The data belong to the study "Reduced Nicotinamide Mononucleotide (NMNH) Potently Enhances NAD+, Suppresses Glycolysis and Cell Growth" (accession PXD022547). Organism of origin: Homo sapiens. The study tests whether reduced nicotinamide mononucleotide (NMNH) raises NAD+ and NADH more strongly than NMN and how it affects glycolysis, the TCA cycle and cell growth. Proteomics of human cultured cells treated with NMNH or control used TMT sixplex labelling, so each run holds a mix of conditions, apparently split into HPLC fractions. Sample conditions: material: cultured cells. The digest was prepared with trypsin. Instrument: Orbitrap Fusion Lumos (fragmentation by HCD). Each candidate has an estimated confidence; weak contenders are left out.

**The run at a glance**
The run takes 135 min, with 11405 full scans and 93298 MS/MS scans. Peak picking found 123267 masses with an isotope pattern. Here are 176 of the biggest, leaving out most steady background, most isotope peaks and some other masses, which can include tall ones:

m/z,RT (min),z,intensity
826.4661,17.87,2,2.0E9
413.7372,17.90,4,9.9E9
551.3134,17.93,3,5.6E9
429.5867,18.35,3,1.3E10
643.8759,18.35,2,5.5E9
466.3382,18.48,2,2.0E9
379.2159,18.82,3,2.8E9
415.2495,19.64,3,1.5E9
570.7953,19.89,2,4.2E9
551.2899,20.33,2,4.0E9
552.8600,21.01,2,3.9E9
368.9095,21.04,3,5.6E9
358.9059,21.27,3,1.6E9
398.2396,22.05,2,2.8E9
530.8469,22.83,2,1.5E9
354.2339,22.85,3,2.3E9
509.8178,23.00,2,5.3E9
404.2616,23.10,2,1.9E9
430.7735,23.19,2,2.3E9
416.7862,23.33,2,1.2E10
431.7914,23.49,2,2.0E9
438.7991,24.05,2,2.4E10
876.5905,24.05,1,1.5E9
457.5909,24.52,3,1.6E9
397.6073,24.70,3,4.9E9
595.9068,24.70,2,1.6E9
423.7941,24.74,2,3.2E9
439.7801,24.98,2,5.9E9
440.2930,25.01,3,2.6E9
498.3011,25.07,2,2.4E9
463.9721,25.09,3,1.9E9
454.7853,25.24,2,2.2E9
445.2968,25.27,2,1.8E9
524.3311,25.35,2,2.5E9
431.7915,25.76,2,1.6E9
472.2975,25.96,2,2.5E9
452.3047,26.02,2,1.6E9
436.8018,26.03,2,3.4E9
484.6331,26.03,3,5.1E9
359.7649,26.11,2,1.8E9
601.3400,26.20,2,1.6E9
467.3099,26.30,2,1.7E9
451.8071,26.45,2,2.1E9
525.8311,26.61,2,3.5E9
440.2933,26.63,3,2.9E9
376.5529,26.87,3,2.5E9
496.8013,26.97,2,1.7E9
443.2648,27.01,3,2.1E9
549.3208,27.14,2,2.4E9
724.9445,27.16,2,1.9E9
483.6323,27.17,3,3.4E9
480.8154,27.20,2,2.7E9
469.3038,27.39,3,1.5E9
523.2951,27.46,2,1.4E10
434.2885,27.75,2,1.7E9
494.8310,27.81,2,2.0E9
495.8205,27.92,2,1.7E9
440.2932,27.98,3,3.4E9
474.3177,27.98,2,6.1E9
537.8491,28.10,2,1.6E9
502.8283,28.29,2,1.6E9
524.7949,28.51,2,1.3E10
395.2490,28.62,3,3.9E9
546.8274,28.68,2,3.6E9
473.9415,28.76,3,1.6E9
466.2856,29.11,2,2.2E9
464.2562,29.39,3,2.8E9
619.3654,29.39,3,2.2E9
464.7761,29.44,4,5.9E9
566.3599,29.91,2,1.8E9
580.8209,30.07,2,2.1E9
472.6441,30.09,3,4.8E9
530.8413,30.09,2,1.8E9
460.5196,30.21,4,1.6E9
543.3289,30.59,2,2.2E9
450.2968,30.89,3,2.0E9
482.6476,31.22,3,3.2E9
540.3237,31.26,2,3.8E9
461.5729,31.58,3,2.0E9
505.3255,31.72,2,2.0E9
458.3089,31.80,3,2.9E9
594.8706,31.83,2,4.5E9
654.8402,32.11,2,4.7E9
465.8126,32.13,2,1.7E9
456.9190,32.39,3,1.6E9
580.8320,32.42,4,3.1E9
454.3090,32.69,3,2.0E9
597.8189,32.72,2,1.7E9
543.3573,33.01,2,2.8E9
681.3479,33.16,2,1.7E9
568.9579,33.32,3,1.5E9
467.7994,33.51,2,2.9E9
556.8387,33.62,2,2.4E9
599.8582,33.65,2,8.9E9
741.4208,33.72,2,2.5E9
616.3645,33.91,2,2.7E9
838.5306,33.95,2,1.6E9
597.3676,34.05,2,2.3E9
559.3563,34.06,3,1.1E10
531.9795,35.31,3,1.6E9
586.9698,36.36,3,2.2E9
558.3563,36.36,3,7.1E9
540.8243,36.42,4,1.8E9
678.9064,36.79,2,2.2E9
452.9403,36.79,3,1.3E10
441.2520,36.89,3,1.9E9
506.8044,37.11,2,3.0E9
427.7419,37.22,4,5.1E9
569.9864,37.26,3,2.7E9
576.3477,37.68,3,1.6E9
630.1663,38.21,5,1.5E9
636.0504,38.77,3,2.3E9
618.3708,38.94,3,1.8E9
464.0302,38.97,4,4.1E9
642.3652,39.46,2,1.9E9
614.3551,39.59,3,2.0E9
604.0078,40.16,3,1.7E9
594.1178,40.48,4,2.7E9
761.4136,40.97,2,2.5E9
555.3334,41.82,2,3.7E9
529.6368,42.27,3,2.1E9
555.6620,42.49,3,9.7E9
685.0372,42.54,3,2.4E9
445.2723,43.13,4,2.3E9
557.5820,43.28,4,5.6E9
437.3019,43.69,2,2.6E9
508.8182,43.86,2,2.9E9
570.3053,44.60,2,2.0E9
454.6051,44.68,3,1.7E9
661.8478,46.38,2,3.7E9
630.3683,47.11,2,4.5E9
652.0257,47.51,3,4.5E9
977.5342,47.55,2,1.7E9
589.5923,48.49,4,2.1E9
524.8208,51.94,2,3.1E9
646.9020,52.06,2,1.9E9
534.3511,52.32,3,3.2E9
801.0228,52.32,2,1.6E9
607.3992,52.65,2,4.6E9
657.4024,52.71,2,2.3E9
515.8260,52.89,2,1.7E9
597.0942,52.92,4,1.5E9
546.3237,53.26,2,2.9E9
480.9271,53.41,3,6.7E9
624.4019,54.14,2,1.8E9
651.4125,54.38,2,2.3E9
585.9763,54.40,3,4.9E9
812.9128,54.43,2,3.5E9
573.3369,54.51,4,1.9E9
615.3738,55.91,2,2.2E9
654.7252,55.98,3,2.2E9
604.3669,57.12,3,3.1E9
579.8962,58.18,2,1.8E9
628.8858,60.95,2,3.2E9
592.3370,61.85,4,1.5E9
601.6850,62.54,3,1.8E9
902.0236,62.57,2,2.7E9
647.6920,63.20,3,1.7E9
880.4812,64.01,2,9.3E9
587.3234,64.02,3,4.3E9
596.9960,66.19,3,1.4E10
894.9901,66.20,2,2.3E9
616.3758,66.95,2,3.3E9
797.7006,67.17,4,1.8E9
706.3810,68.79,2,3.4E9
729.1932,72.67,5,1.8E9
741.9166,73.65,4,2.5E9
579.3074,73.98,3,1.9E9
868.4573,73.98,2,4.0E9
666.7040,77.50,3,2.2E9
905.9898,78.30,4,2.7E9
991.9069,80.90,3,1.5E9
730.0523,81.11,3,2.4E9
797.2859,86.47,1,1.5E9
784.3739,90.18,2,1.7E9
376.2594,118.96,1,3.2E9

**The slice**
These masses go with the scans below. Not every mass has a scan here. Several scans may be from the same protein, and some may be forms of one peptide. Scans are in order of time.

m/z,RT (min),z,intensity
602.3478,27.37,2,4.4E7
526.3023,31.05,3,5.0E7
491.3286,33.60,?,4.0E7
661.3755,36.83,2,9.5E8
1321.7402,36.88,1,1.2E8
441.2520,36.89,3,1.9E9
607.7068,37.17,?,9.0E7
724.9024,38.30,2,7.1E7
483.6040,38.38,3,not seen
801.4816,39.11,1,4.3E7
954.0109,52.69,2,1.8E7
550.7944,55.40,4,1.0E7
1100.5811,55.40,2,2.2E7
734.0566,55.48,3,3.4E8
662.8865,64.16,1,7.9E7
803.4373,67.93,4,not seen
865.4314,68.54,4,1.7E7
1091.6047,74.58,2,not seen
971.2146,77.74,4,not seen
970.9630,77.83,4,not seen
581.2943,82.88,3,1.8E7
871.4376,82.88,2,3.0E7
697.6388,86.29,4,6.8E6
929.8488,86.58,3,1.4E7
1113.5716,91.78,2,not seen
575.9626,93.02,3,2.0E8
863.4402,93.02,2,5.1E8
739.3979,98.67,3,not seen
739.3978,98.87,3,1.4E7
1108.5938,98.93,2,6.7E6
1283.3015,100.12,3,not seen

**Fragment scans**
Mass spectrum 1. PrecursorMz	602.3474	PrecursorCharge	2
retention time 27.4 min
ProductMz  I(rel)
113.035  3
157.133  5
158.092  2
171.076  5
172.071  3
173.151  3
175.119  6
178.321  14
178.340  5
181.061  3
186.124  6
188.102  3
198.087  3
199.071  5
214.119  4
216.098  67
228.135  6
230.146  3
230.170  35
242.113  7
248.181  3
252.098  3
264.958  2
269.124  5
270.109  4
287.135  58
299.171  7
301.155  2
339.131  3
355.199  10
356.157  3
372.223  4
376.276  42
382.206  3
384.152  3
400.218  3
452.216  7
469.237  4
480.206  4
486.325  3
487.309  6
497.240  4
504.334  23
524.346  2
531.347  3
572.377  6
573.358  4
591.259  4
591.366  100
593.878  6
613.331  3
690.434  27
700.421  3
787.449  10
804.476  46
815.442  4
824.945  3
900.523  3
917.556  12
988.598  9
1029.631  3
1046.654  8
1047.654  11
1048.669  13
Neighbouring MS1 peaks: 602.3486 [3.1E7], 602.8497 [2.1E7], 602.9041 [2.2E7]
Peaks accounted for: 376.28 [y1], 504.33 [y2], 591.37 [y3], 690.43 [y4], 804.48 [y5], 917.56 [y6], 988.60 [y7], 216.10 [b2], 287.14 [b3], 400.22 [b4], 613.33 [b6], 486.33 [y2-H2O], 487.31 [y2-NH3], 573.36 [y3-H2O], 787.45 [y5-NH3], 198.09 [b2-H2O], 199.07 [b2-NH3], 269.12 [b3-H2O], 270.11 [b3-NH3], 382.21 [b4-H2O], 497.24 [b5-NH3], 188.10 [a2], 372.22 [a4], 186.12 [int. NV-CO], 214.12 [int. NV], 228.14 [int. LN], 299.17 [int. NAL], 230.17 [tag ion]
Candidates, best first:
1) TNALNVSQK[TMT6plex]	0.99
From: BRISC and BRCA1-A complex member 1 (BABAM1, Q9NWV8)

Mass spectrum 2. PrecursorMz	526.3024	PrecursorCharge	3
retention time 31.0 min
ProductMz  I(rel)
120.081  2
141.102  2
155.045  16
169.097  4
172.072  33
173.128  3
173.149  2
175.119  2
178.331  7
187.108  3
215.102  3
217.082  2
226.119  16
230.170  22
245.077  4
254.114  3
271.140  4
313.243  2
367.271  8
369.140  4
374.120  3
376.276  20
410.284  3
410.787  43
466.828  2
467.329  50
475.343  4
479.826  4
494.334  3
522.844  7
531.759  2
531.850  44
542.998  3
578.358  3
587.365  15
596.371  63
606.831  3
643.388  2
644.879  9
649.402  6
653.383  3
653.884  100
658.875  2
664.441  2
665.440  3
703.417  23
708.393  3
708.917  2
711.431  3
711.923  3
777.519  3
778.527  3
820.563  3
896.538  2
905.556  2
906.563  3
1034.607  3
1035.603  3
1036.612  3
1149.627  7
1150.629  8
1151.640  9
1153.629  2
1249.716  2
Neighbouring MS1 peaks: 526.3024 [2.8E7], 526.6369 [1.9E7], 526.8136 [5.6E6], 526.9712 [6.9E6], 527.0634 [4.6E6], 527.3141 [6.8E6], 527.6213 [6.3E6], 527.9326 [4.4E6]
Peaks accounted for: 376.28 [y1], 367.27 [y2^2], 820.56 [y3], 410.79 [y3^2], 467.33 [y4^2], 531.85 [y5^2], 596.37 [y6^2], 653.88 [y7^2], 703.42 [y8^2], 172.07 [b2], 271.14 [b3], 522.84 [y5-H2O^2], 587.37 [y6-H2O^2], 644.88 [y7-H2O^2], 155.05 [b2-NH3], 254.11 [b3-NH3], 369.14 [b4-NH3], 187.11 [int. VD-CO], 215.10 [int. VD], 217.08 [int. DE-CO], 245.08 [int. DE], 374.12 [int. DEE], 230.17 [tag ion]
Candidates, best first:
1) GNVDEELSK[TMT6plex]K[TMT6plex]	0.99
From: Protein phosphatase inhibitor 2 (PPP1R2, P41236)

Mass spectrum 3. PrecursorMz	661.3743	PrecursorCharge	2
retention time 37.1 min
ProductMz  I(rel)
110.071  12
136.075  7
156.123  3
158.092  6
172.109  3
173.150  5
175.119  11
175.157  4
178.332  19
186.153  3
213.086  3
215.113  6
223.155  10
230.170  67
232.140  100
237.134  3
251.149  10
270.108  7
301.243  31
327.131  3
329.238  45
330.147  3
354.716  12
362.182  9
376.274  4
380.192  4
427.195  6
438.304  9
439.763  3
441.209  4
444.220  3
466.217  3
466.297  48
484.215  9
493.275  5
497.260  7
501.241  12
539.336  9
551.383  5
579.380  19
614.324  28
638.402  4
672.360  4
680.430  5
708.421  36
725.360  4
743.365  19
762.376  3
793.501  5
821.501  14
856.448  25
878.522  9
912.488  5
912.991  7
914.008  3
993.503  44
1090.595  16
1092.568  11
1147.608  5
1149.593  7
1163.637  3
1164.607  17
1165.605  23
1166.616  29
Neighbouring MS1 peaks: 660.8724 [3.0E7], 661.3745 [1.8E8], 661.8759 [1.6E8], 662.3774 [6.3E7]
Peaks accounted for: 175.12 [y1], 232.14 [y2], 444.22 [y4], 501.24 [y5], 614.32 [y6], 743.37 [y7], 856.45 [y8], 993.50 [y9], 497.26 [y9^2], 329.24 [b1], 466.30 [b2], 579.38 [b3], 708.42 [b4], 821.50 [b5], 878.52 [b6], 439.76 [b6^2], 1090.60 [b8], 1147.61 [b9], 158.09 [y1-NH3], 215.11 [y2-NH3], 330.15 [y3-NH3], 427.20 [y4-NH3], 484.22 [y5-NH3], 725.36 [y7-H2O], 301.24 [a1], 438.30 [a2], 551.38 [a3], 680.43 [a4], 213.09 [int. PD], 223.16 [int. HI-CO], 251.15 [int. HI], 270.11 [int. GPD], 327.13 [int. GPDG], 362.18 [int. HIE-H2O], 380.19 [int. HIE], 493.28 [int. HIEI], 110.07 [imm H], 230.17 [tag ion]
Candidates, best first:
1) [TMT6plex]-VHIEIGPDGR	0.99
From: Heterogeneous nuclear ribonucleoprotein H (HNRNPH1, P31943) (or a close relative)

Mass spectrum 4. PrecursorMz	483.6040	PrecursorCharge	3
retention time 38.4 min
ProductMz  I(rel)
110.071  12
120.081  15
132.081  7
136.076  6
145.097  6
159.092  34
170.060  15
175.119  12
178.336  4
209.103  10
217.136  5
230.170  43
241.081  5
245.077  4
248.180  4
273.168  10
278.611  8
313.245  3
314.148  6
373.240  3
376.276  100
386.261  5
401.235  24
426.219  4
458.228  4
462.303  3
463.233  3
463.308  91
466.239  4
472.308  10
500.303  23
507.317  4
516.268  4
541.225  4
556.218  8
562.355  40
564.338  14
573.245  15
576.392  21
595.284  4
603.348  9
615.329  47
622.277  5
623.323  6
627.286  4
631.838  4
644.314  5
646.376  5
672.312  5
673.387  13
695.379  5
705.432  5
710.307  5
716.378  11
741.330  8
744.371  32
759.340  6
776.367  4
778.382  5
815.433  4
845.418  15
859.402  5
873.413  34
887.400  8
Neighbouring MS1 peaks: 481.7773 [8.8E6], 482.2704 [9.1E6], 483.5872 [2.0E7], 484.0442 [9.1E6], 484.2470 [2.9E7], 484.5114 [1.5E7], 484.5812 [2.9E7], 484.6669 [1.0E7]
Peaks accounted for: 376.28 [y1], 463.31 [y2], 576.39 [y3], 705.43 [y4], 401.24 [b2], 500.30 [b3], 615.33 [b4], 744.37 [b5], 873.41 [b6], 373.24 [a2], 472.31 [a3], 716.38 [a5], 845.42 [a6], 245.08 [int. DE], 230.17 [tag ion]
Candidates, best first:
1) [TMT6plex]-GNVDEELSK[TMT6plex]	0.99
From: Protein phosphatase inhibitor 2 (PPP1R2, P41236)

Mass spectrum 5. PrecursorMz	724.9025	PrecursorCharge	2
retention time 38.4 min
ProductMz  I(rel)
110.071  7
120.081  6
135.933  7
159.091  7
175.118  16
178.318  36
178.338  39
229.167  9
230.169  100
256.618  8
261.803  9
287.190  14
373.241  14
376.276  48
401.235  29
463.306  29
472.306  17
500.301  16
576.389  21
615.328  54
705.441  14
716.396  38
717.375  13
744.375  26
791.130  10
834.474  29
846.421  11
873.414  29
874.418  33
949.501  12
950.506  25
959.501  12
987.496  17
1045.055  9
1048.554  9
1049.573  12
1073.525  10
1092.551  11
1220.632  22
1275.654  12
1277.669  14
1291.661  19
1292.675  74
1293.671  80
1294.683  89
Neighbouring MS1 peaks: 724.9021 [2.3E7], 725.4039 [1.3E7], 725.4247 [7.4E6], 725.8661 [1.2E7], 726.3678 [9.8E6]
Same neutral mass as scan 4, at another charge and at about the same time. Shared peaks include scan 4's b3, b4, b5, b6, y1, y2, y3 and y4.
Peaks accounted for: 376.28 [y1], 463.31 [y2], 576.39 [y3], 705.44 [y4], 834.47 [y5], 949.50 [y6], 287.19 [b1], 401.24 [b2], 500.30 [b3], 615.33 [b4], 744.38 [b5], 873.41 [b6], 1073.53 [b8], 373.24 [a2], 472.31 [a3], 716.40 [parent-NH3^2], 230.17 [tag ion]
Candidates, best first:
1) [TMT6plex]-GNVDEELSK[TMT6plex]	0.99
From: Protein phosphatase inhibitor 2 (PPP1R2, P41236)

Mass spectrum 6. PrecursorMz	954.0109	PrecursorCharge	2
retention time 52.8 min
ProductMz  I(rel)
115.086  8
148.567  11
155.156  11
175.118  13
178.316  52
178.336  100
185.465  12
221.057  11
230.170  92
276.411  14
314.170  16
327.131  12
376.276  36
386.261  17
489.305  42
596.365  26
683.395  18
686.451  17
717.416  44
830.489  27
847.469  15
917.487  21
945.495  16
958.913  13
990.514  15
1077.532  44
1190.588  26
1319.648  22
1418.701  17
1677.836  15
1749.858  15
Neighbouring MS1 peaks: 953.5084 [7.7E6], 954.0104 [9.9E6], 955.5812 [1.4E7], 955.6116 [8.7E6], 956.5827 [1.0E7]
Peaks accounted for: 376.28 [y1], 596.37 [y3], 683.40 [y4], 917.49 [y6], 1077.53 [y7], 1190.59 [y8], 1319.65 [y9], 1418.70 [y10], 489.31 [b2], 717.42 [b4], 830.49 [b5], 990.51 [b6], 945.50 [parent-NH3^2], 230.17 [tag ion]
Candidates, best first:
1) MK[TMT6plex]VELC[Carbamidomethyl]SFSGYK[TMT6plex]	0.99
From: Large ribosomal subunit protein eL24 (RPL24, P83731)

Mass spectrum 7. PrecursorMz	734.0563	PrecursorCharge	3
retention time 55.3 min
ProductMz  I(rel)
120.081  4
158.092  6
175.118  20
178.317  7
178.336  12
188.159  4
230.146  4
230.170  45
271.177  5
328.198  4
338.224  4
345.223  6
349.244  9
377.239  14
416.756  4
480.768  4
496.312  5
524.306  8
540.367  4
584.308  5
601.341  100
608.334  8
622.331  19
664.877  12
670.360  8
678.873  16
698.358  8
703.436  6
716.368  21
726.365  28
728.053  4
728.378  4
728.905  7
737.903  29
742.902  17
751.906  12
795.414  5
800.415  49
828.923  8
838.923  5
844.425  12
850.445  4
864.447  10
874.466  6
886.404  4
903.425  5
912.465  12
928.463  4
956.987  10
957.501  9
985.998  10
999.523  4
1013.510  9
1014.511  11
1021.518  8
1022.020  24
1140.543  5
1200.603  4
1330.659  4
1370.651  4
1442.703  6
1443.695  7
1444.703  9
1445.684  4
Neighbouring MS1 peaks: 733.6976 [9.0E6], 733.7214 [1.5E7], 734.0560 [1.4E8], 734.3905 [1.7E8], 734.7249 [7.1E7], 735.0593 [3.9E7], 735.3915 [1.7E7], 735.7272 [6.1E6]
Peaks accounted for: 175.12 [y1], 345.22 [y3], 601.34 [y6], 716.37 [y7], 844.43 [y8], 957.50 [y9], 737.90 [y11^2], 795.41 [y12^2], 838.92 [y13^2], 912.47 [y14^2], 377.24 [b1], 524.31 [b2], 726.37 [b4], 886.40 [b5], 622.33 [b6^2], 678.87 [b7^2], 742.90 [b8^2], 800.42 [b9^2], 828.92 [b10^2], 864.45 [b11^2], 928.46 [b12^2], 956.99 [b13^2], 158.09 [y1-NH3], 271.18 [y2-NH3], 328.20 [y3-NH3], 584.31 [y6-NH3], 670.36 [b7-NH3^2], 349.24 [a1], 496.31 [a2], 728.05 [parent-H2O^3], 728.38 [parent-NH3^3], 120.08 [imm F], 230.17 [tag ion]
Candidates, best first:
1) [TMT6plex]-FFSDC[Carbamidomethyl]K[TMT6plex]IQN[Deamidated]GAQGIR	0.99
From: Heterogeneous nuclear ribonucleoprotein H (HNRNPH1, P31943)

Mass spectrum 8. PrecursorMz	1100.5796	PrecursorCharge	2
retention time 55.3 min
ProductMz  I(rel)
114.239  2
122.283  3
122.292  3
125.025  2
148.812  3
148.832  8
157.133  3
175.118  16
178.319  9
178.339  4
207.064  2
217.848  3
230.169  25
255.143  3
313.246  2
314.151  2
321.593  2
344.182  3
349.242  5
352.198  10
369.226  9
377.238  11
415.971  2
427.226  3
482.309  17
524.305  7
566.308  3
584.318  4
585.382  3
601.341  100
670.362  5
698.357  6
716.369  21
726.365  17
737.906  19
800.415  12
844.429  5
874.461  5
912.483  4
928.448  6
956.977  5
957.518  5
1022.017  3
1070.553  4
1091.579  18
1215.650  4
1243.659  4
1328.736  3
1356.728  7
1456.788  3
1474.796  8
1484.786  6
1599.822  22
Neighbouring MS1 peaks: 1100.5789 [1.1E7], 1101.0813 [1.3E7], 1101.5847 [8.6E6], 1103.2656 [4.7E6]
Same neutral mass as scan 7, at another charge and at about the same time. The peaks in common include scan 7's b13^2, y1, y6, y7, y8, y9, y11^2 and y14^2.
Peaks accounted for: 175.12 [y1], 601.34 [y6], 716.37 [y7], 844.43 [y8], 957.52 [y9], 1474.80 [y11], 737.91 [y11^2], 912.48 [y14^2], 377.24 [b1], 524.31 [b2], 726.37 [b4], 1243.66 [b6], 1356.73 [b7], 1484.79 [b8], 1599.82 [b9], 800.42 [b9^2], 956.98 [b13^2], 584.32 [y6-NH3], 670.36 [b7-NH3^2], 349.24 [a1], 1328.74 [a7], 1091.58 [parent-H2O^2], 230.17 [tag ion]
Candidates, best first:
1) [TMT6plex]-FFSDC[Carbamidomethyl]K[TMT6plex]IQN[Deamidated]GAQGIR	0.99
From: Heterogeneous nuclear ribonucleoprotein H (HNRNPH1, P31943)

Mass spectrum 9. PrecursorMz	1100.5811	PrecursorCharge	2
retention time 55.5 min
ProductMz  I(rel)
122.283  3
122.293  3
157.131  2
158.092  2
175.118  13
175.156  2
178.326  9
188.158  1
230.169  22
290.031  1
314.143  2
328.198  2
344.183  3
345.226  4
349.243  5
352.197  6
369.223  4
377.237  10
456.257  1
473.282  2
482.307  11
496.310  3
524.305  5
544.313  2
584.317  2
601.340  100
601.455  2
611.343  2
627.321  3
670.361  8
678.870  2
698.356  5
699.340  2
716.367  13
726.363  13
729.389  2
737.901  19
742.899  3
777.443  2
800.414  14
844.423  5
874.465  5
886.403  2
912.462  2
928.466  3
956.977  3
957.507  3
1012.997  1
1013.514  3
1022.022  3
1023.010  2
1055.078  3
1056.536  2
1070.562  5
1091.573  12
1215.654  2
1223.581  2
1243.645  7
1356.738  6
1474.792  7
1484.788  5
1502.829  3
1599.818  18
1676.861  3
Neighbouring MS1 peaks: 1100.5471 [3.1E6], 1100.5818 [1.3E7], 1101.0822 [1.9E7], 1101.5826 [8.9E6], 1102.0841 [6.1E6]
The same neutral mass as scan 7, at another charge and at about the same time. The peaks in common include that scan's y1, y3, y6, y7, y8, y9, y11^2 and y14^2.
Peaks accounted for: 175.12 [y1], 345.23 [y3], 473.28 [y4], 544.31 [y5], 601.34 [y6], 716.37 [y7], 844.42 [y8], 957.51 [y9], 1474.79 [y11], 737.90 [y11^2], 1676.86 [y13], 912.46 [y14^2], 377.24 [b1], 524.31 [b2], 611.34 [b3], 726.36 [b4], 1243.65 [b6], 1356.74 [b7], 678.87 [b7^2], 1484.79 [b8], 742.90 [b8^2], 1599.82 [b9], 800.41 [b9^2], 928.47 [b12^2], 956.98 [b13^2], 1013.51 [b14^2], 158.09 [y1-NH3], 328.20 [y3-NH3], 456.26 [y4-NH3], 584.32 [y6-NH3], 699.34 [y7-NH3], 729.39 [y11-NH3^2], 670.36 [b7-NH3^2], 349.24 [a1], 496.31 [a2], 1215.65 [a6], 1091.57 [parent-H2O^2], 314.14 [int. GAQG], 230.17 [tag ion]
Candidates, best first:
1) [TMT6plex]-FFSDC[Carbamidomethyl]K[TMT6plex]IQN[Deamidated]GAQGIR	0.99
From: Heterogeneous nuclear ribonucleoprotein H (HNRNPH1, P31943)

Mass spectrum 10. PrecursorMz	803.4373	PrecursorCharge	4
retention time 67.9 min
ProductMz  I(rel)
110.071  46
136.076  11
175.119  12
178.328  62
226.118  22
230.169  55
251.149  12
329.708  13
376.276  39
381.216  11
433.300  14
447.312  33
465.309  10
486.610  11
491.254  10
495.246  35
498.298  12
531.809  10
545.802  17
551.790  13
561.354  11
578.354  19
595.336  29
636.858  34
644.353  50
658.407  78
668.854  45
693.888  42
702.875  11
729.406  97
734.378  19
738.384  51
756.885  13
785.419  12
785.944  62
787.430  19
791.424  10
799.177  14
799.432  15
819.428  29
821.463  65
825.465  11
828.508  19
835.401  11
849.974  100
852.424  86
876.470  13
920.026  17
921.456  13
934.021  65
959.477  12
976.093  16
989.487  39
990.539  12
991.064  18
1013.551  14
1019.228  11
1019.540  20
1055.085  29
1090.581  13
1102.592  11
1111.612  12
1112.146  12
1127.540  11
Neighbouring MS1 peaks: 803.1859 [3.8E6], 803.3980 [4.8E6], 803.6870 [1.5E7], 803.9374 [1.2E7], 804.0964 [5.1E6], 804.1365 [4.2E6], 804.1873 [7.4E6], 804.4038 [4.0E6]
Peaks accounted for: 376.28 [y1], 447.31 [y2], 578.35 [y3], 738.38 [y4], 852.42 [y5], 989.49 [y6], 495.25 [y6^2], 551.79 [y7^2], 498.30 [b5^2], 644.35 [b7^2], 693.89 [b8^2], 729.41 [b9^2], 785.94 [b10^2], 821.46 [b11^2], 849.97 [b12^2], 934.02 [b14^2], 1055.09 [b16^2], 835.40 [y5-NH3], 799.18 [parent-NH3^4], 226.12 [int. AGP], 251.15 [int. LH], 110.07 [imm H], 136.08 [imm Y], 230.17 [tag ion], 799.43 [parent-NH3^4 isotope]
Candidates, best first:
1) [TMT6plex]-GTSYK[TMT6plex]YEVALAGPALELHNC[Carbamidomethyl]MAK[TMT6plex]	0.99
From: BRISC and BRCA1-A complex member 1 (BABAM1, Q9NWV8)

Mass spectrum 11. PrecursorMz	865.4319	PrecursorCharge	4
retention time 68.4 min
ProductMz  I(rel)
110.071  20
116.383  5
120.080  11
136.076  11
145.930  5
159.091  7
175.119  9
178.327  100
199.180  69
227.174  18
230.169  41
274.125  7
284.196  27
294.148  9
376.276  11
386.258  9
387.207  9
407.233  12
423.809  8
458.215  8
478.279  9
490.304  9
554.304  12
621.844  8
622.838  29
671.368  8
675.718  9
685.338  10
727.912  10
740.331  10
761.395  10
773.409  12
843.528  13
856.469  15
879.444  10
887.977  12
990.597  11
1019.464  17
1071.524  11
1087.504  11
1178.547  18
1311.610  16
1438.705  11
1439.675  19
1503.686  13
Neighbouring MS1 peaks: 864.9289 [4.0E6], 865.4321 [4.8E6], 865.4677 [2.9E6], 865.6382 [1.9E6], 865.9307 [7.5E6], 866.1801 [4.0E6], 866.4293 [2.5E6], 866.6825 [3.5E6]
Peaks accounted for: 175.12 [y1], 478.28 [y4], 879.44 [y8], 1178.55 [y11], 773.41 [b5], 1019.46 [b7], 887.98 [b11^2], 110.07 [imm H], 120.08 [imm F], 159.09 [imm W], 230.17 [tag ion]
Candidates, best first:
1) [TMT6plex]-SNNVEMDWVLK[TMT6plex]HTGPNSPDTANDGFVR	0.90
From: Heterogeneous nuclear ribonucleoprotein H (HNRNPH1, P31943)

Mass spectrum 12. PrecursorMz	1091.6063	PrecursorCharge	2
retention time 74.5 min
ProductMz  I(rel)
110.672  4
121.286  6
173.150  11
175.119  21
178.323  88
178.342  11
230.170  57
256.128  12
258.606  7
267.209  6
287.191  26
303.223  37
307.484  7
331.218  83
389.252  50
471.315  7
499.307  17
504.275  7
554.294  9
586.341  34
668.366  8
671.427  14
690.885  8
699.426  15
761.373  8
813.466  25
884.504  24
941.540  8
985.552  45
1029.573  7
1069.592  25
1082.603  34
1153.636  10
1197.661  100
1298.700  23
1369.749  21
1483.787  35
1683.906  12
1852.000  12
Peaks accounted for: 175.12 [y1], 389.25 [y3], 504.28 [y4], 1029.57 [y9], 1197.66 [y11], 1298.70 [y12], 1369.75 [y13], 1483.79 [y14], 1683.91 [y16], 1852.00 [y18], 331.22 [b1], 499.31 [b3], 586.34 [b4], 699.43 [b5], 813.47 [b6], 884.50 [b7], 985.55 [b8], 1082.60 [b9], 1153.64 [b10], 303.22 [a1], 471.32 [a3], 671.43 [a5], 256.13 [int. PAS], 554.29 [int. PASINA], 230.17 [tag ion]
Candidates, best first:
1) [TMT6plex]-TPASINATPANINLADLTR	0.99
From: Transcription elongation factor SPT6 (SUPT6H, Q7KZ85)

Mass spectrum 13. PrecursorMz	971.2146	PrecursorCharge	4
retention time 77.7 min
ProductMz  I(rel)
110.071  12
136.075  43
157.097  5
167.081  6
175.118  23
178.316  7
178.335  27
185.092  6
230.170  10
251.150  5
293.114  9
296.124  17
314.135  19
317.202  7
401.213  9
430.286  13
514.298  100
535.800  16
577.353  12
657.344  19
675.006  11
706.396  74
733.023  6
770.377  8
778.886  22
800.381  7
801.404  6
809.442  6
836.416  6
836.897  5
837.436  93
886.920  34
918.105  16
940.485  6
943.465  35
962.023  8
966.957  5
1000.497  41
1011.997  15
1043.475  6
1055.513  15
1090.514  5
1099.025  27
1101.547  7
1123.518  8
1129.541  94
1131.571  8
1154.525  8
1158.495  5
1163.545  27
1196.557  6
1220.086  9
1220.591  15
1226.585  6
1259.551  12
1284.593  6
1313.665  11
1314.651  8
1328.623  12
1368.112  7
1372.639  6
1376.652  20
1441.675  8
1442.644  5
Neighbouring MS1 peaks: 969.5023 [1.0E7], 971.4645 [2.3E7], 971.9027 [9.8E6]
Peaks accounted for: 175.12 [y1], 401.21 [y3], 514.30 [y4], 801.40 [y7], 535.80 [y9^2], 1313.67 [y11], 657.34 [y11^2], 778.89 [y13^2], 886.92 [y15^2], 943.47 [y16^2], 1012.00 [y17^2], 675.01 [y17^3], 1055.51 [y18^2], 1099.03 [y19^2], 733.02 [y19^3], 1163.55 [y20^2], 1220.09 [y21^2], 1376.65 [y24^2], 918.11 [y24^3], 317.20 [b1], 430.29 [b2], 577.35 [b3], 706.40 [b4], 837.44 [b5], 1000.50 [b6], 1129.54 [b7], 1226.59 [b8], 1284.59 [b20^2], 940.49 [y8-NH3], 770.38 [y13-NH3^2], 1090.51 [y19-NH3^2], 809.44 [a5], 1101.55 [a7], 157.10 [int. PS-CO], 167.08 [int. PS-H2O], 185.09 [int. PS], 251.15 [int. HL], 293.11 [int. YE], 296.12 [int. EPS-H2O], 314.14 [int. EPS], 110.07 [imm H], 136.08 [imm Y], 230.17 [tag ion], 1220.59 [y21^2 isotope]
Candidates, best first:
1) [TMT6plex]-SIFEMYEPSELESSHLTDQDNEIRATDLPER isolated at M+1	0.99
From: Transcription elongation factor SPT6 (SUPT6H, Q7KZ85)

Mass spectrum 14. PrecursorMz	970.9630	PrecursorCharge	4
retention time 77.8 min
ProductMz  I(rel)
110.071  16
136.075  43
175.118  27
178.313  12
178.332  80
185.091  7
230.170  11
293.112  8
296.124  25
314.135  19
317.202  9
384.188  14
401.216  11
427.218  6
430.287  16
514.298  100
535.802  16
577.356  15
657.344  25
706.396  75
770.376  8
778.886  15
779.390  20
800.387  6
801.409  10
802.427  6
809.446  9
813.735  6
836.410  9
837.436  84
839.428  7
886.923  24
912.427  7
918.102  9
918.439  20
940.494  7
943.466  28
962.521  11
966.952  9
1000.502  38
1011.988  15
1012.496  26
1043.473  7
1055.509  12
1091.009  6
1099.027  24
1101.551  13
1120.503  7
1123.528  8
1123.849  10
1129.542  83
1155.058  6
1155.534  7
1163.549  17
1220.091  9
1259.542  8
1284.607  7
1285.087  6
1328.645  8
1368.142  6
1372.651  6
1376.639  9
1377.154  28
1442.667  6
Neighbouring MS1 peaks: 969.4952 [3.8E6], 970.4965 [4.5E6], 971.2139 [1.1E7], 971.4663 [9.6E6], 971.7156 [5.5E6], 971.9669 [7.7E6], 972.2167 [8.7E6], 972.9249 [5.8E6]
Peaks accounted for: 175.12 [y1], 401.22 [y3], 514.30 [y4], 801.41 [y7], 535.80 [y9^2], 657.34 [y11^2], 778.89 [y13^2], 886.92 [y15^2], 943.47 [y16^2], 1011.99 [y17^2], 1055.51 [y18^2], 1099.03 [y19^2], 1163.55 [y20^2], 1220.09 [y21^2], 813.74 [y21^3], 1376.64 [y24^2], 918.10 [y24^3], 317.20 [b1], 430.29 [b2], 577.36 [b3], 706.40 [b4], 837.44 [b5], 1000.50 [b6], 1129.54 [b7], 1442.67 [b10], 384.19 [y3-NH3], 940.49 [y8-NH3], 770.38 [y13-NH3^2], 1368.14 [y24-NH3^2], 809.45 [a5], 1101.55 [a7], 185.09 [int. PS], 293.11 [int. YE], 296.12 [int. EPS-H2O], 314.14 [int. EPS], 427.22 [int. PSEL], 110.07 [imm H], 136.08 [imm Y], 230.17 [tag ion], 779.39 [y13^2 isotope], 918.44 [y24^3 isotope], 1012.50 [y17^2 isotope]
Candidates, best first:
1) [TMT6plex]-SIFEMYEPSELESSHLTDQDNEIRATDLPER	0.99
From: Transcription elongation factor SPT6 (SUPT6H, Q7KZ85)

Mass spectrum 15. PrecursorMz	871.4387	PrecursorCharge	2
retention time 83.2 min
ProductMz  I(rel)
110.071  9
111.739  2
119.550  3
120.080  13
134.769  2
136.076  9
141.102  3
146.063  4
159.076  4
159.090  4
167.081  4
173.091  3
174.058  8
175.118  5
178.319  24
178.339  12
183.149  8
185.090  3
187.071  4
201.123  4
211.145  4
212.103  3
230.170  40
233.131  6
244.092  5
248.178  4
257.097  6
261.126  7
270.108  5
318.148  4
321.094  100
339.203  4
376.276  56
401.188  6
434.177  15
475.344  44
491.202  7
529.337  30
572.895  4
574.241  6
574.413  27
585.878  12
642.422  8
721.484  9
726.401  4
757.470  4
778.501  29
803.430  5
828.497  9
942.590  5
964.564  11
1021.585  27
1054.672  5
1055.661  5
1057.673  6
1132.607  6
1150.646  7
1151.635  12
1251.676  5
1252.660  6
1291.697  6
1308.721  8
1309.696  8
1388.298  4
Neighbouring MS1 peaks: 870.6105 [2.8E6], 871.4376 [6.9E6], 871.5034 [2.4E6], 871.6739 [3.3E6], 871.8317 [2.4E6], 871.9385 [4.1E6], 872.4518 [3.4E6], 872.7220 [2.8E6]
Peaks accounted for: 376.28 [y1], 475.34 [y2], 574.41 [y3], 721.48 [y4], 778.50 [y5], 964.56 [y7], 1021.59 [y8], 1150.65 [y9], 1251.68 [y10], 174.06 [b1], 321.09 [b2], 434.18 [b3], 491.20 [b4], 1132.61 [y9-H2O], 257.10 [b2-CH4SO], 574.24 [b5-H2O], 146.06 [a1], 159.08 [int. GT], 187.07 [int. EG], 233.13 [int. M[Oxidation]L-CO], 244.09 [int. EGG], 261.13 [int. M[Oxidation]L], 318.15 [int. M[Oxidation]LG], 120.08 [imm F], 230.17 [tag ion]
Candidates, best first:
1) [Acetyl]-MM[Oxidation]LGTEGGEGFVVK[TMT6plex]	0.90
2) [Acetyl]-M[Oxidation]MLGTEGGEGFVVK[TMT6plex]	0.05
Localization is not certain.
From: Heterogeneous nuclear ribonucleoprotein H (HNRNPH1, P31943)

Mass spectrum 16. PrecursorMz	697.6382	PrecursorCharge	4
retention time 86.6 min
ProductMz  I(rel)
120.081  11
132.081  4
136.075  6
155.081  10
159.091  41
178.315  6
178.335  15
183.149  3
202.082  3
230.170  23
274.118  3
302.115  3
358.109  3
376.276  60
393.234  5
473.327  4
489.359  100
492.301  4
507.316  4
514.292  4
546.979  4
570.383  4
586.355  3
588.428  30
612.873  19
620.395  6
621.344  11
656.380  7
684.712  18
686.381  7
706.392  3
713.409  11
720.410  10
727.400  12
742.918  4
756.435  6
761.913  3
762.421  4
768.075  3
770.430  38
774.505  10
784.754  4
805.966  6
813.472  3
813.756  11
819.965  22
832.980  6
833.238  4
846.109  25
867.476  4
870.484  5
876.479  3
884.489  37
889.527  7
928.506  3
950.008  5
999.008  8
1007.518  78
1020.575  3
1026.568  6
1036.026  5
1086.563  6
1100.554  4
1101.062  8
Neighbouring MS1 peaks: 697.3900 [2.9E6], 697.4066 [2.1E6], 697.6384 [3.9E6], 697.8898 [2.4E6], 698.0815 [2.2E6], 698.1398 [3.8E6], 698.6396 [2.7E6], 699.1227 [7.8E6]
Peaks accounted for: 376.28 [y1], 489.36 [y2], 588.43 [y3], 774.51 [y4], 889.53 [y5], 1020.58 [y6], 393.23 [b1], 492.30 [b2], 621.34 [b3], 720.41 [b4], 867.48 [b5], 612.87 [b6^2], 656.38 [b7^2], 713.41 [b8^2], 770.43 [b9^2], 819.97 [b10^2], 884.49 [b11^2], 950.01 [b12^2], 1007.52 [b13^2], 1100.55 [b14^2], 761.91 [b9-NH3^2], 999.01 [b13-NH3^2], 202.08 [int. SN], 274.12 [int. DW-CO], 302.12 [int. DW], 120.08 [imm F], 136.08 [imm Y], 159.09 [imm W], 230.17 [tag ion], 762.42 [b9-NH3^2 isotope], 1101.06 [b14^2 isotope]
Candidates, best first:
1) [TMT6plex]-YVEVFK[TMT6plex]SNNVEMDWVLK[TMT6plex]	0.99
From: Heterogeneous nuclear ribonucleoprotein H (HNRNPH1, P31943)

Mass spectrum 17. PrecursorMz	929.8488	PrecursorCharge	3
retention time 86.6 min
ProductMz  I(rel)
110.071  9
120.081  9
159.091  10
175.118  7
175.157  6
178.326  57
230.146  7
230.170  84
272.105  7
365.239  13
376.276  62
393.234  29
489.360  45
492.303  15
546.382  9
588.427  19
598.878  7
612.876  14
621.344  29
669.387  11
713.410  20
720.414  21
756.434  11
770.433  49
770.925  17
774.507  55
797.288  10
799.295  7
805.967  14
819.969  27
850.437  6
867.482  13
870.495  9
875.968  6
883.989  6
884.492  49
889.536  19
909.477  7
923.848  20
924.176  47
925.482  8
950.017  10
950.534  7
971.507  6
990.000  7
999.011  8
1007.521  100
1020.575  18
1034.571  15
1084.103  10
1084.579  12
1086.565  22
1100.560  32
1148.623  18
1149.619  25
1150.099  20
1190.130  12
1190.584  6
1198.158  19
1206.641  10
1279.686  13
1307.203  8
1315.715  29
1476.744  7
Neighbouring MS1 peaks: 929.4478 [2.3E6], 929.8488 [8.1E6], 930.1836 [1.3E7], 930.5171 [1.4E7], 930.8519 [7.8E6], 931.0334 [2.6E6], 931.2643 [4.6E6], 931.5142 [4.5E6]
The same neutral mass as scan 16, in a different charge state and at about the same time. The peaks in common include scan 16's b13^2, b14^2, y1, y2, y3, y4, y5 and y6.
Peaks accounted for: 376.28 [y1], 489.36 [y2], 588.43 [y3], 774.51 [y4], 889.54 [y5], 1020.58 [y6], 1149.62 [y7], 1034.57 [y13^2], 1084.10 [y14^2], 1148.62 [y15^2], 1198.16 [y16^2], 393.23 [b1], 492.30 [b2], 621.34 [b3], 720.41 [b4], 867.48 [b5], 612.88 [b6^2], 713.41 [b8^2], 770.43 [b9^2], 819.97 [b10^2], 884.49 [b11^2], 950.02 [b12^2], 1007.52 [b13^2], 1100.56 [b14^2], 1150.10 [b15^2], 1206.64 [b16^2], 875.97 [b11-NH3^2], 999.01 [b13-NH3^2], 365.24 [a1], 923.85 [parent-H2O^3], 924.18 [parent-NH3^3], 120.08 [imm F], 159.09 [imm W], 230.17 [tag ion]
Candidates, best first:
1) [TMT6plex]-YVEVFK[TMT6plex]SNNVEMDWVLK[TMT6plex]	0.99
From: Heterogeneous nuclear ribonucleoprotein H (HNRNPH1, P31943)

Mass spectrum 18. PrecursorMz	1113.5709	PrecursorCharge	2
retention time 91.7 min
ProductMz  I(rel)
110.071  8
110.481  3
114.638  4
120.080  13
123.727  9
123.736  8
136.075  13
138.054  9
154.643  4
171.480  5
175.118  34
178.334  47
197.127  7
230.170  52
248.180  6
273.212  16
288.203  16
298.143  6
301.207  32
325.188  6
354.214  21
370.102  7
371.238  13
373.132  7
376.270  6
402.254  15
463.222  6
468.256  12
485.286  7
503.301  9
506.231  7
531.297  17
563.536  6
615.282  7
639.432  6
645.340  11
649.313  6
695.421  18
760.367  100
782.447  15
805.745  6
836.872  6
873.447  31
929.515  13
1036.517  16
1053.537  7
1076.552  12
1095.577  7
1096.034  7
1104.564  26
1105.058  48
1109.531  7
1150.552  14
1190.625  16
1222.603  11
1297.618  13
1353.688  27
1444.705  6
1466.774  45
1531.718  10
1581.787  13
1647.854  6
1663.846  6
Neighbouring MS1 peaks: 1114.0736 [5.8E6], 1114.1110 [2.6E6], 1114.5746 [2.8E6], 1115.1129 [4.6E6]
Peaks accounted for: 175.12 [y1], 371.24 [y3], 485.29 [y4], 695.42 [y6], 782.45 [y7], 929.52 [y8], 1190.63 [y10], 1353.69 [y11], 1466.77 [y12], 1581.79 [y13], 301.21 [b1], 402.25 [b2], 531.30 [b3], 645.34 [b4], 760.37 [b5], 873.45 [b6], 1036.52 [b7], 1150.55 [b8], 1297.62 [b9], 1531.72 [b11], 354.21 [y3-NH3], 468.26 [y4-NH3], 273.21 [a1], 503.30 [a3], 1104.56 [parent-H2O^2], 1105.06 [parent-NH3^2], 197.13 [int. PV], 325.19 [int. PLN], 120.08 [imm F], 136.08 [imm Y], 230.17 [tag ion]
Candidates, best first:
1) [TMT6plex]-ATENDIYNFFSPLNPVR	0.99
From: Heterogeneous nuclear ribonucleoprotein H (HNRNPH1, P31943) (or a close relative)

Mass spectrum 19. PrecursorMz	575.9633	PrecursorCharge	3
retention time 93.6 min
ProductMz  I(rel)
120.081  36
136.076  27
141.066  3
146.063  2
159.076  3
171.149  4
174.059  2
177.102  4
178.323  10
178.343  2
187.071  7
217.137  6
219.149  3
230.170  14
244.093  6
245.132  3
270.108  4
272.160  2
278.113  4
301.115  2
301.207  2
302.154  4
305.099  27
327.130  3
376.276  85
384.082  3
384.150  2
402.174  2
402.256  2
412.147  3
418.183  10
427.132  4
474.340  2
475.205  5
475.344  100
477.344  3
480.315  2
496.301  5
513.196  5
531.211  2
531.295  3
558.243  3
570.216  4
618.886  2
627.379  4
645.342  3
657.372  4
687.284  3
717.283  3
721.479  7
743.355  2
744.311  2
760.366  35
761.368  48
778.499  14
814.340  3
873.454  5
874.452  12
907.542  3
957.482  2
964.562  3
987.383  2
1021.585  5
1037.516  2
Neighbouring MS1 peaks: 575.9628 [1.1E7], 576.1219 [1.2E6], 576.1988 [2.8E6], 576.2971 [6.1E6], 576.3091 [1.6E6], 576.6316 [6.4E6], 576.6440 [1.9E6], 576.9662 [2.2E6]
Against scan 15, this peptide measures about 15.99 Da lighter. Shared peaks include scan 15's b1, y1, y2, y4, y5, y7 and y8. Shifted by that mass: that scan's b2 to 305.10, b3 to 418.18, b4 to 475.21.
Peaks accounted for: 376.28 [y1], 475.34 [y2], 721.48 [y4], 778.50 [y5], 907.54 [y6], 964.56 [y7], 1021.59 [y8], 174.06 [b1], 305.10 [b2], 418.18 [b3], 475.21 [b4], 558.24 [b5-H2O], 687.28 [b6-H2O], 744.31 [b7-H2O], 987.38 [b10-H2O], 146.06 [a1], 141.07 [int. GT-H2O], 159.08 [int. GT], 187.07 [int. EG], 217.14 [int. ML-CO], 244.09 [int. EGG], 245.13 [int. ML], 272.16 [int. LGT], 301.12 [int. GGEG], 302.15 [int. MLG], 120.08 [imm F], 230.17 [tag ion]
Candidates, best first:
1) [Acetyl]-MMLGTEGGEGFVVK[TMT6plex]	0.99
From: Heterogeneous nuclear ribonucleoprotein H (HNRNPH1, P31943)

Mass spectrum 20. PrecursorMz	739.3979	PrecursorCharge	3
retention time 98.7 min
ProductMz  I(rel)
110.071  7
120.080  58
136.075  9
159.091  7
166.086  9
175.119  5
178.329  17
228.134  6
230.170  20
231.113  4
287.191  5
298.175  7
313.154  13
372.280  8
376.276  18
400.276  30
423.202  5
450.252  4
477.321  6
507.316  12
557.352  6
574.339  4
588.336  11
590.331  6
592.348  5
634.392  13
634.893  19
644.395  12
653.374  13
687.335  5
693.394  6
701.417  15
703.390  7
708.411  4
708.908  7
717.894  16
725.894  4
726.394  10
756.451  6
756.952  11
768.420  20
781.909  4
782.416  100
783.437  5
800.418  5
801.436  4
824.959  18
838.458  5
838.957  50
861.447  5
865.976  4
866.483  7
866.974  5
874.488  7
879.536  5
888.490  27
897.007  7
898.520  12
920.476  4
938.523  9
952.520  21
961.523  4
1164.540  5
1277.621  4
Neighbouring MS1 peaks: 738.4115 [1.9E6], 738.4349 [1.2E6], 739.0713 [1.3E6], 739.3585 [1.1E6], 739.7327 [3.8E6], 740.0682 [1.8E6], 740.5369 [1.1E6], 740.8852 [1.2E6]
Peaks accounted for: 166.09 [y1], 313.15 [y2], 287.19 [b1], 400.28 [b2], 644.40 [b4], 701.42 [b5], 861.45 [b6], 717.89 [b9^2], 838.96 [b11^2], 888.49 [b12^2], 952.52 [b13^2], 423.20 [y3-H2O], 372.28 [a2], 228.13 [int. VQ], 574.34 [int. SK[TMT6plex]E], 120.08 [imm F], 230.17 [tag ion]
Candidates, best first:
1) [TMT6plex]-GLPFGC[Carbamidomethyl]SK[TMT6plex]EEIVQFF	0.99
From: Heterogeneous nuclear ribonucleoprotein H (HNRNPH1, P31943) (or a close relative)

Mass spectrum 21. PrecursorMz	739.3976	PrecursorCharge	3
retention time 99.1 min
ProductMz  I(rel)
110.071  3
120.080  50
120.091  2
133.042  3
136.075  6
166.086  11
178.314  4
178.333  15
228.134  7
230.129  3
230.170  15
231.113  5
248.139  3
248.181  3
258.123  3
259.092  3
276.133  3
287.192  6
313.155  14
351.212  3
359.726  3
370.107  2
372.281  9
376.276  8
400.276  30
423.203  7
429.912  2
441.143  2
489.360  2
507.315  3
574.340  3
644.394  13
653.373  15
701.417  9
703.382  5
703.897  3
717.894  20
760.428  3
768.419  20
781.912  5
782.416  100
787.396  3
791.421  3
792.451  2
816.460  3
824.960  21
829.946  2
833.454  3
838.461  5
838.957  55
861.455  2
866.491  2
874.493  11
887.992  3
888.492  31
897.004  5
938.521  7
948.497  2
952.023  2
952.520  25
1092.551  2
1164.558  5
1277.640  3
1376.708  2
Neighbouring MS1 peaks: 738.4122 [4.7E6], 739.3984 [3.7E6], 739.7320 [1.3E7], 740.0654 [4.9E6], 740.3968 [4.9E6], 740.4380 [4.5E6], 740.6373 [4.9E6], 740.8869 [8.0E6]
Same precursor as scan 20 and at about the same time. The peaks in common include scan 20's b5, b6, b9^2, b11^2, b12^2, b13^2, y1 and y2.
Peaks accounted for: 166.09 [y1], 313.16 [y2], 653.37 [y5], 782.42 [y6], 287.19 [b1], 400.28 [b2], 644.39 [b4], 701.42 [b5], 861.46 [b6], 717.89 [b9^2], 838.96 [b11^2], 888.49 [b12^2], 952.52 [b13^2], 423.20 [y3-H2O], 829.95 [b11-H2O^2], 372.28 [a2], 833.45 [a6], 228.13 [int. VQ], 248.14 [int. QF-CO], 259.09 [int. EE], 276.13 [int. QF], 574.34 [int. SK[TMT6plex]E], 703.38 [int. SK[TMT6plex]EE], 120.08 [imm F], 133.04 [imm C(cam)], 230.17 [tag ion]
Candidates, best first:
1) [TMT6plex]-GLPFGC[Carbamidomethyl]SK[TMT6plex]EEIVQFF	0.99
From: Heterogeneous nuclear ribonucleoprotein H (HNRNPH1, P31943) (or a close relative)

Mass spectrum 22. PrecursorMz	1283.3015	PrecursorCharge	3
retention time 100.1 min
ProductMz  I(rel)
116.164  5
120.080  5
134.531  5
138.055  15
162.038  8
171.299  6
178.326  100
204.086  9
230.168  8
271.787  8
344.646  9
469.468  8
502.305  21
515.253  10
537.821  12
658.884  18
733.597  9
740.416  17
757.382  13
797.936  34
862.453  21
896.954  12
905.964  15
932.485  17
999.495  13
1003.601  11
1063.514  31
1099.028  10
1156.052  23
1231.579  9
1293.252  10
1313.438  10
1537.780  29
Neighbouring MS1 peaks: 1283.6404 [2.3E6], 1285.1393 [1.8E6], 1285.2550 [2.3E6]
Peaks accounted for: 515.25 [y4], 757.38 [y6], 999.50 [y8], 1537.78 [y14], 1003.60 [b5], 502.31 [b5^2], 537.82 [b6^2], 658.88 [b8^2], 740.42 [b9^2], 797.94 [b10^2], 862.45 [b11^2], 905.96 [b12^2], 1063.51 [b15^2], 1099.03 [b16^2], 1156.05 [b17^2], 896.95 [b12-H2O^2], 932.49 [b13-H2O^2], 1231.58 [b19-NH3^2], 230.17 [tag ion]
Candidates, best first:
1) [TMT6plex]-K[TMT6plex]MAVDALEYDESAEDANPAGALEEILENPER	0.90
From: Transcription elongation factor SPT6 (SUPT6H, Q7KZ85)

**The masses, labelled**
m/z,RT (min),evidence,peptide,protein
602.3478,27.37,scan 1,TNALNVSQK[TMT6plex],BABAM1
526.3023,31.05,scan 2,GNVDEELSK[TMT6plex]K[TMT6plex],PPP1R2
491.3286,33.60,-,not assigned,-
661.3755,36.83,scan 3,[TMT6plex]-VHIEIGPDGR,HNRNPH1 (or a close relative)
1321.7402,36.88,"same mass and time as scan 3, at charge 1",[TMT6plex]-VHIEIGPDGR,HNRNPH1 (or a close relative)
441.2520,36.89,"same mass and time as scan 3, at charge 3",[TMT6plex]-VHIEIGPDGR,HNRNPH1 (or a close relative)
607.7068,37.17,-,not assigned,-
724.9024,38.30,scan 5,[TMT6plex]-GNVDEELSK[TMT6plex],PPP1R2
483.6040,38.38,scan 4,[TMT6plex]-GNVDEELSK[TMT6plex],PPP1R2
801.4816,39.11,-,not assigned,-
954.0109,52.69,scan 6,MK[TMT6plex]VELC[Carbamidomethyl]SFSGYK[TMT6plex],RPL24
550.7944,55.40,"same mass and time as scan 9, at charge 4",[TMT6plex]-FFSDC[Carbamidomethyl]K[TMT6plex]IQN[Deamidated]GAQGIR,HNRNPH1
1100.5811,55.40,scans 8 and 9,[TMT6plex]-FFSDC[Carbamidomethyl]K[TMT6plex]IQN[Deamidated]GAQGIR,HNRNPH1
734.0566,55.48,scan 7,[TMT6plex]-FFSDC[Carbamidomethyl]K[TMT6plex]IQN[Deamidated]GAQGIR,HNRNPH1
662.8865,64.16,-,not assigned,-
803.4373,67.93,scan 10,[TMT6plex]-GTSYK[TMT6plex]YEVALAGPALELHNC[Carbamidomethyl]MAK[TMT6plex],BABAM1
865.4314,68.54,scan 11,[TMT6plex]-SNNVEMDWVLK[TMT6plex]HTGPNSPDTANDGFVR,HNRNPH1
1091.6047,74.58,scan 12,[TMT6plex]-TPASINATPANINLADLTR,SUPT6H
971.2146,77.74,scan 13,[TMT6plex]-SIFEMYEPSELESSHLTDQDNEIRATDLPER isolated at M+1,SUPT6H
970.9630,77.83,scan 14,[TMT6plex]-SIFEMYEPSELESSHLTDQDNEIRATDLPER,SUPT6H
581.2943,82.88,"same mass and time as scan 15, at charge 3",[Acetyl]-MM[Oxidation]LGTEGGEGFVVK[TMT6plex] (site uncertain),HNRNPH1
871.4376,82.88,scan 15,[Acetyl]-MM[Oxidation]LGTEGGEGFVVK[TMT6plex] (site uncertain),HNRNPH1
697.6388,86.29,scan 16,[TMT6plex]-YVEVFK[TMT6plex]SNNVEMDWVLK[TMT6plex],HNRNPH1
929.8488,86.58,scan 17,[TMT6plex]-YVEVFK[TMT6plex]SNNVEMDWVLK[TMT6plex],HNRNPH1
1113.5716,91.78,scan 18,[TMT6plex]-ATENDIYNFFSPLNPVR,HNRNPH1 (or a close relative)
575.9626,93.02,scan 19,[Acetyl]-MMLGTEGGEGFVVK[TMT6plex],HNRNPH1
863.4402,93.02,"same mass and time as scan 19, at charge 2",[Acetyl]-MMLGTEGGEGFVVK[TMT6plex],HNRNPH1
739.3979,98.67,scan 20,[TMT6plex]-GLPFGC[Carbamidomethyl]SK[TMT6plex]EEIVQFF,HNRNPH1 (or a close relative)
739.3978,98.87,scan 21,[TMT6plex]-GLPFGC[Carbamidomethyl]SK[TMT6plex]EEIVQFF,HNRNPH1 (or a close relative)
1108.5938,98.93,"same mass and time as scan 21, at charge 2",[TMT6plex]-GLPFGC[Carbamidomethyl]SK[TMT6plex]EEIVQFF,HNRNPH1 (or a close relative)
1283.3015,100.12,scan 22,[TMT6plex]-K[TMT6plex]MAVDALEYDESAEDANPAGALEEILENPER,SUPT6H

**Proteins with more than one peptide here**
- Scans 1 and 10: 2 peptides of BRISC and BRCA1-A complex member 1 (BABAM1, Q9NWV8). These scans cover residues 118-126 and 275-297 of its 329 residues.
- Scans 2, 4 and 5: 2 peptides of Protein phosphatase inhibitor 2 (PPP1R2, P41236). These scans cover residues 34-43 of its 205 residues.
- Scans 3, 7, 8, 9, 11, 15, 16, 17, 18, 19, 20 and 21: 7 peptides of Heterogeneous nuclear ribonucleoprotein H (HNRNPH1, P31943). These scans cover residues 1-14, 30-44, 82-114, 117-131 and 300-326 of its 449 residues. 3 of the peptides could also come from a close relative.
- Scans 12, 13, 14 and 22: 3 peptides of Transcription elongation factor SPT6 (SUPT6H, Q7KZ85). These scans cover residues 267-297, 1068-1098 and 1532-1550 of its 1726 residues.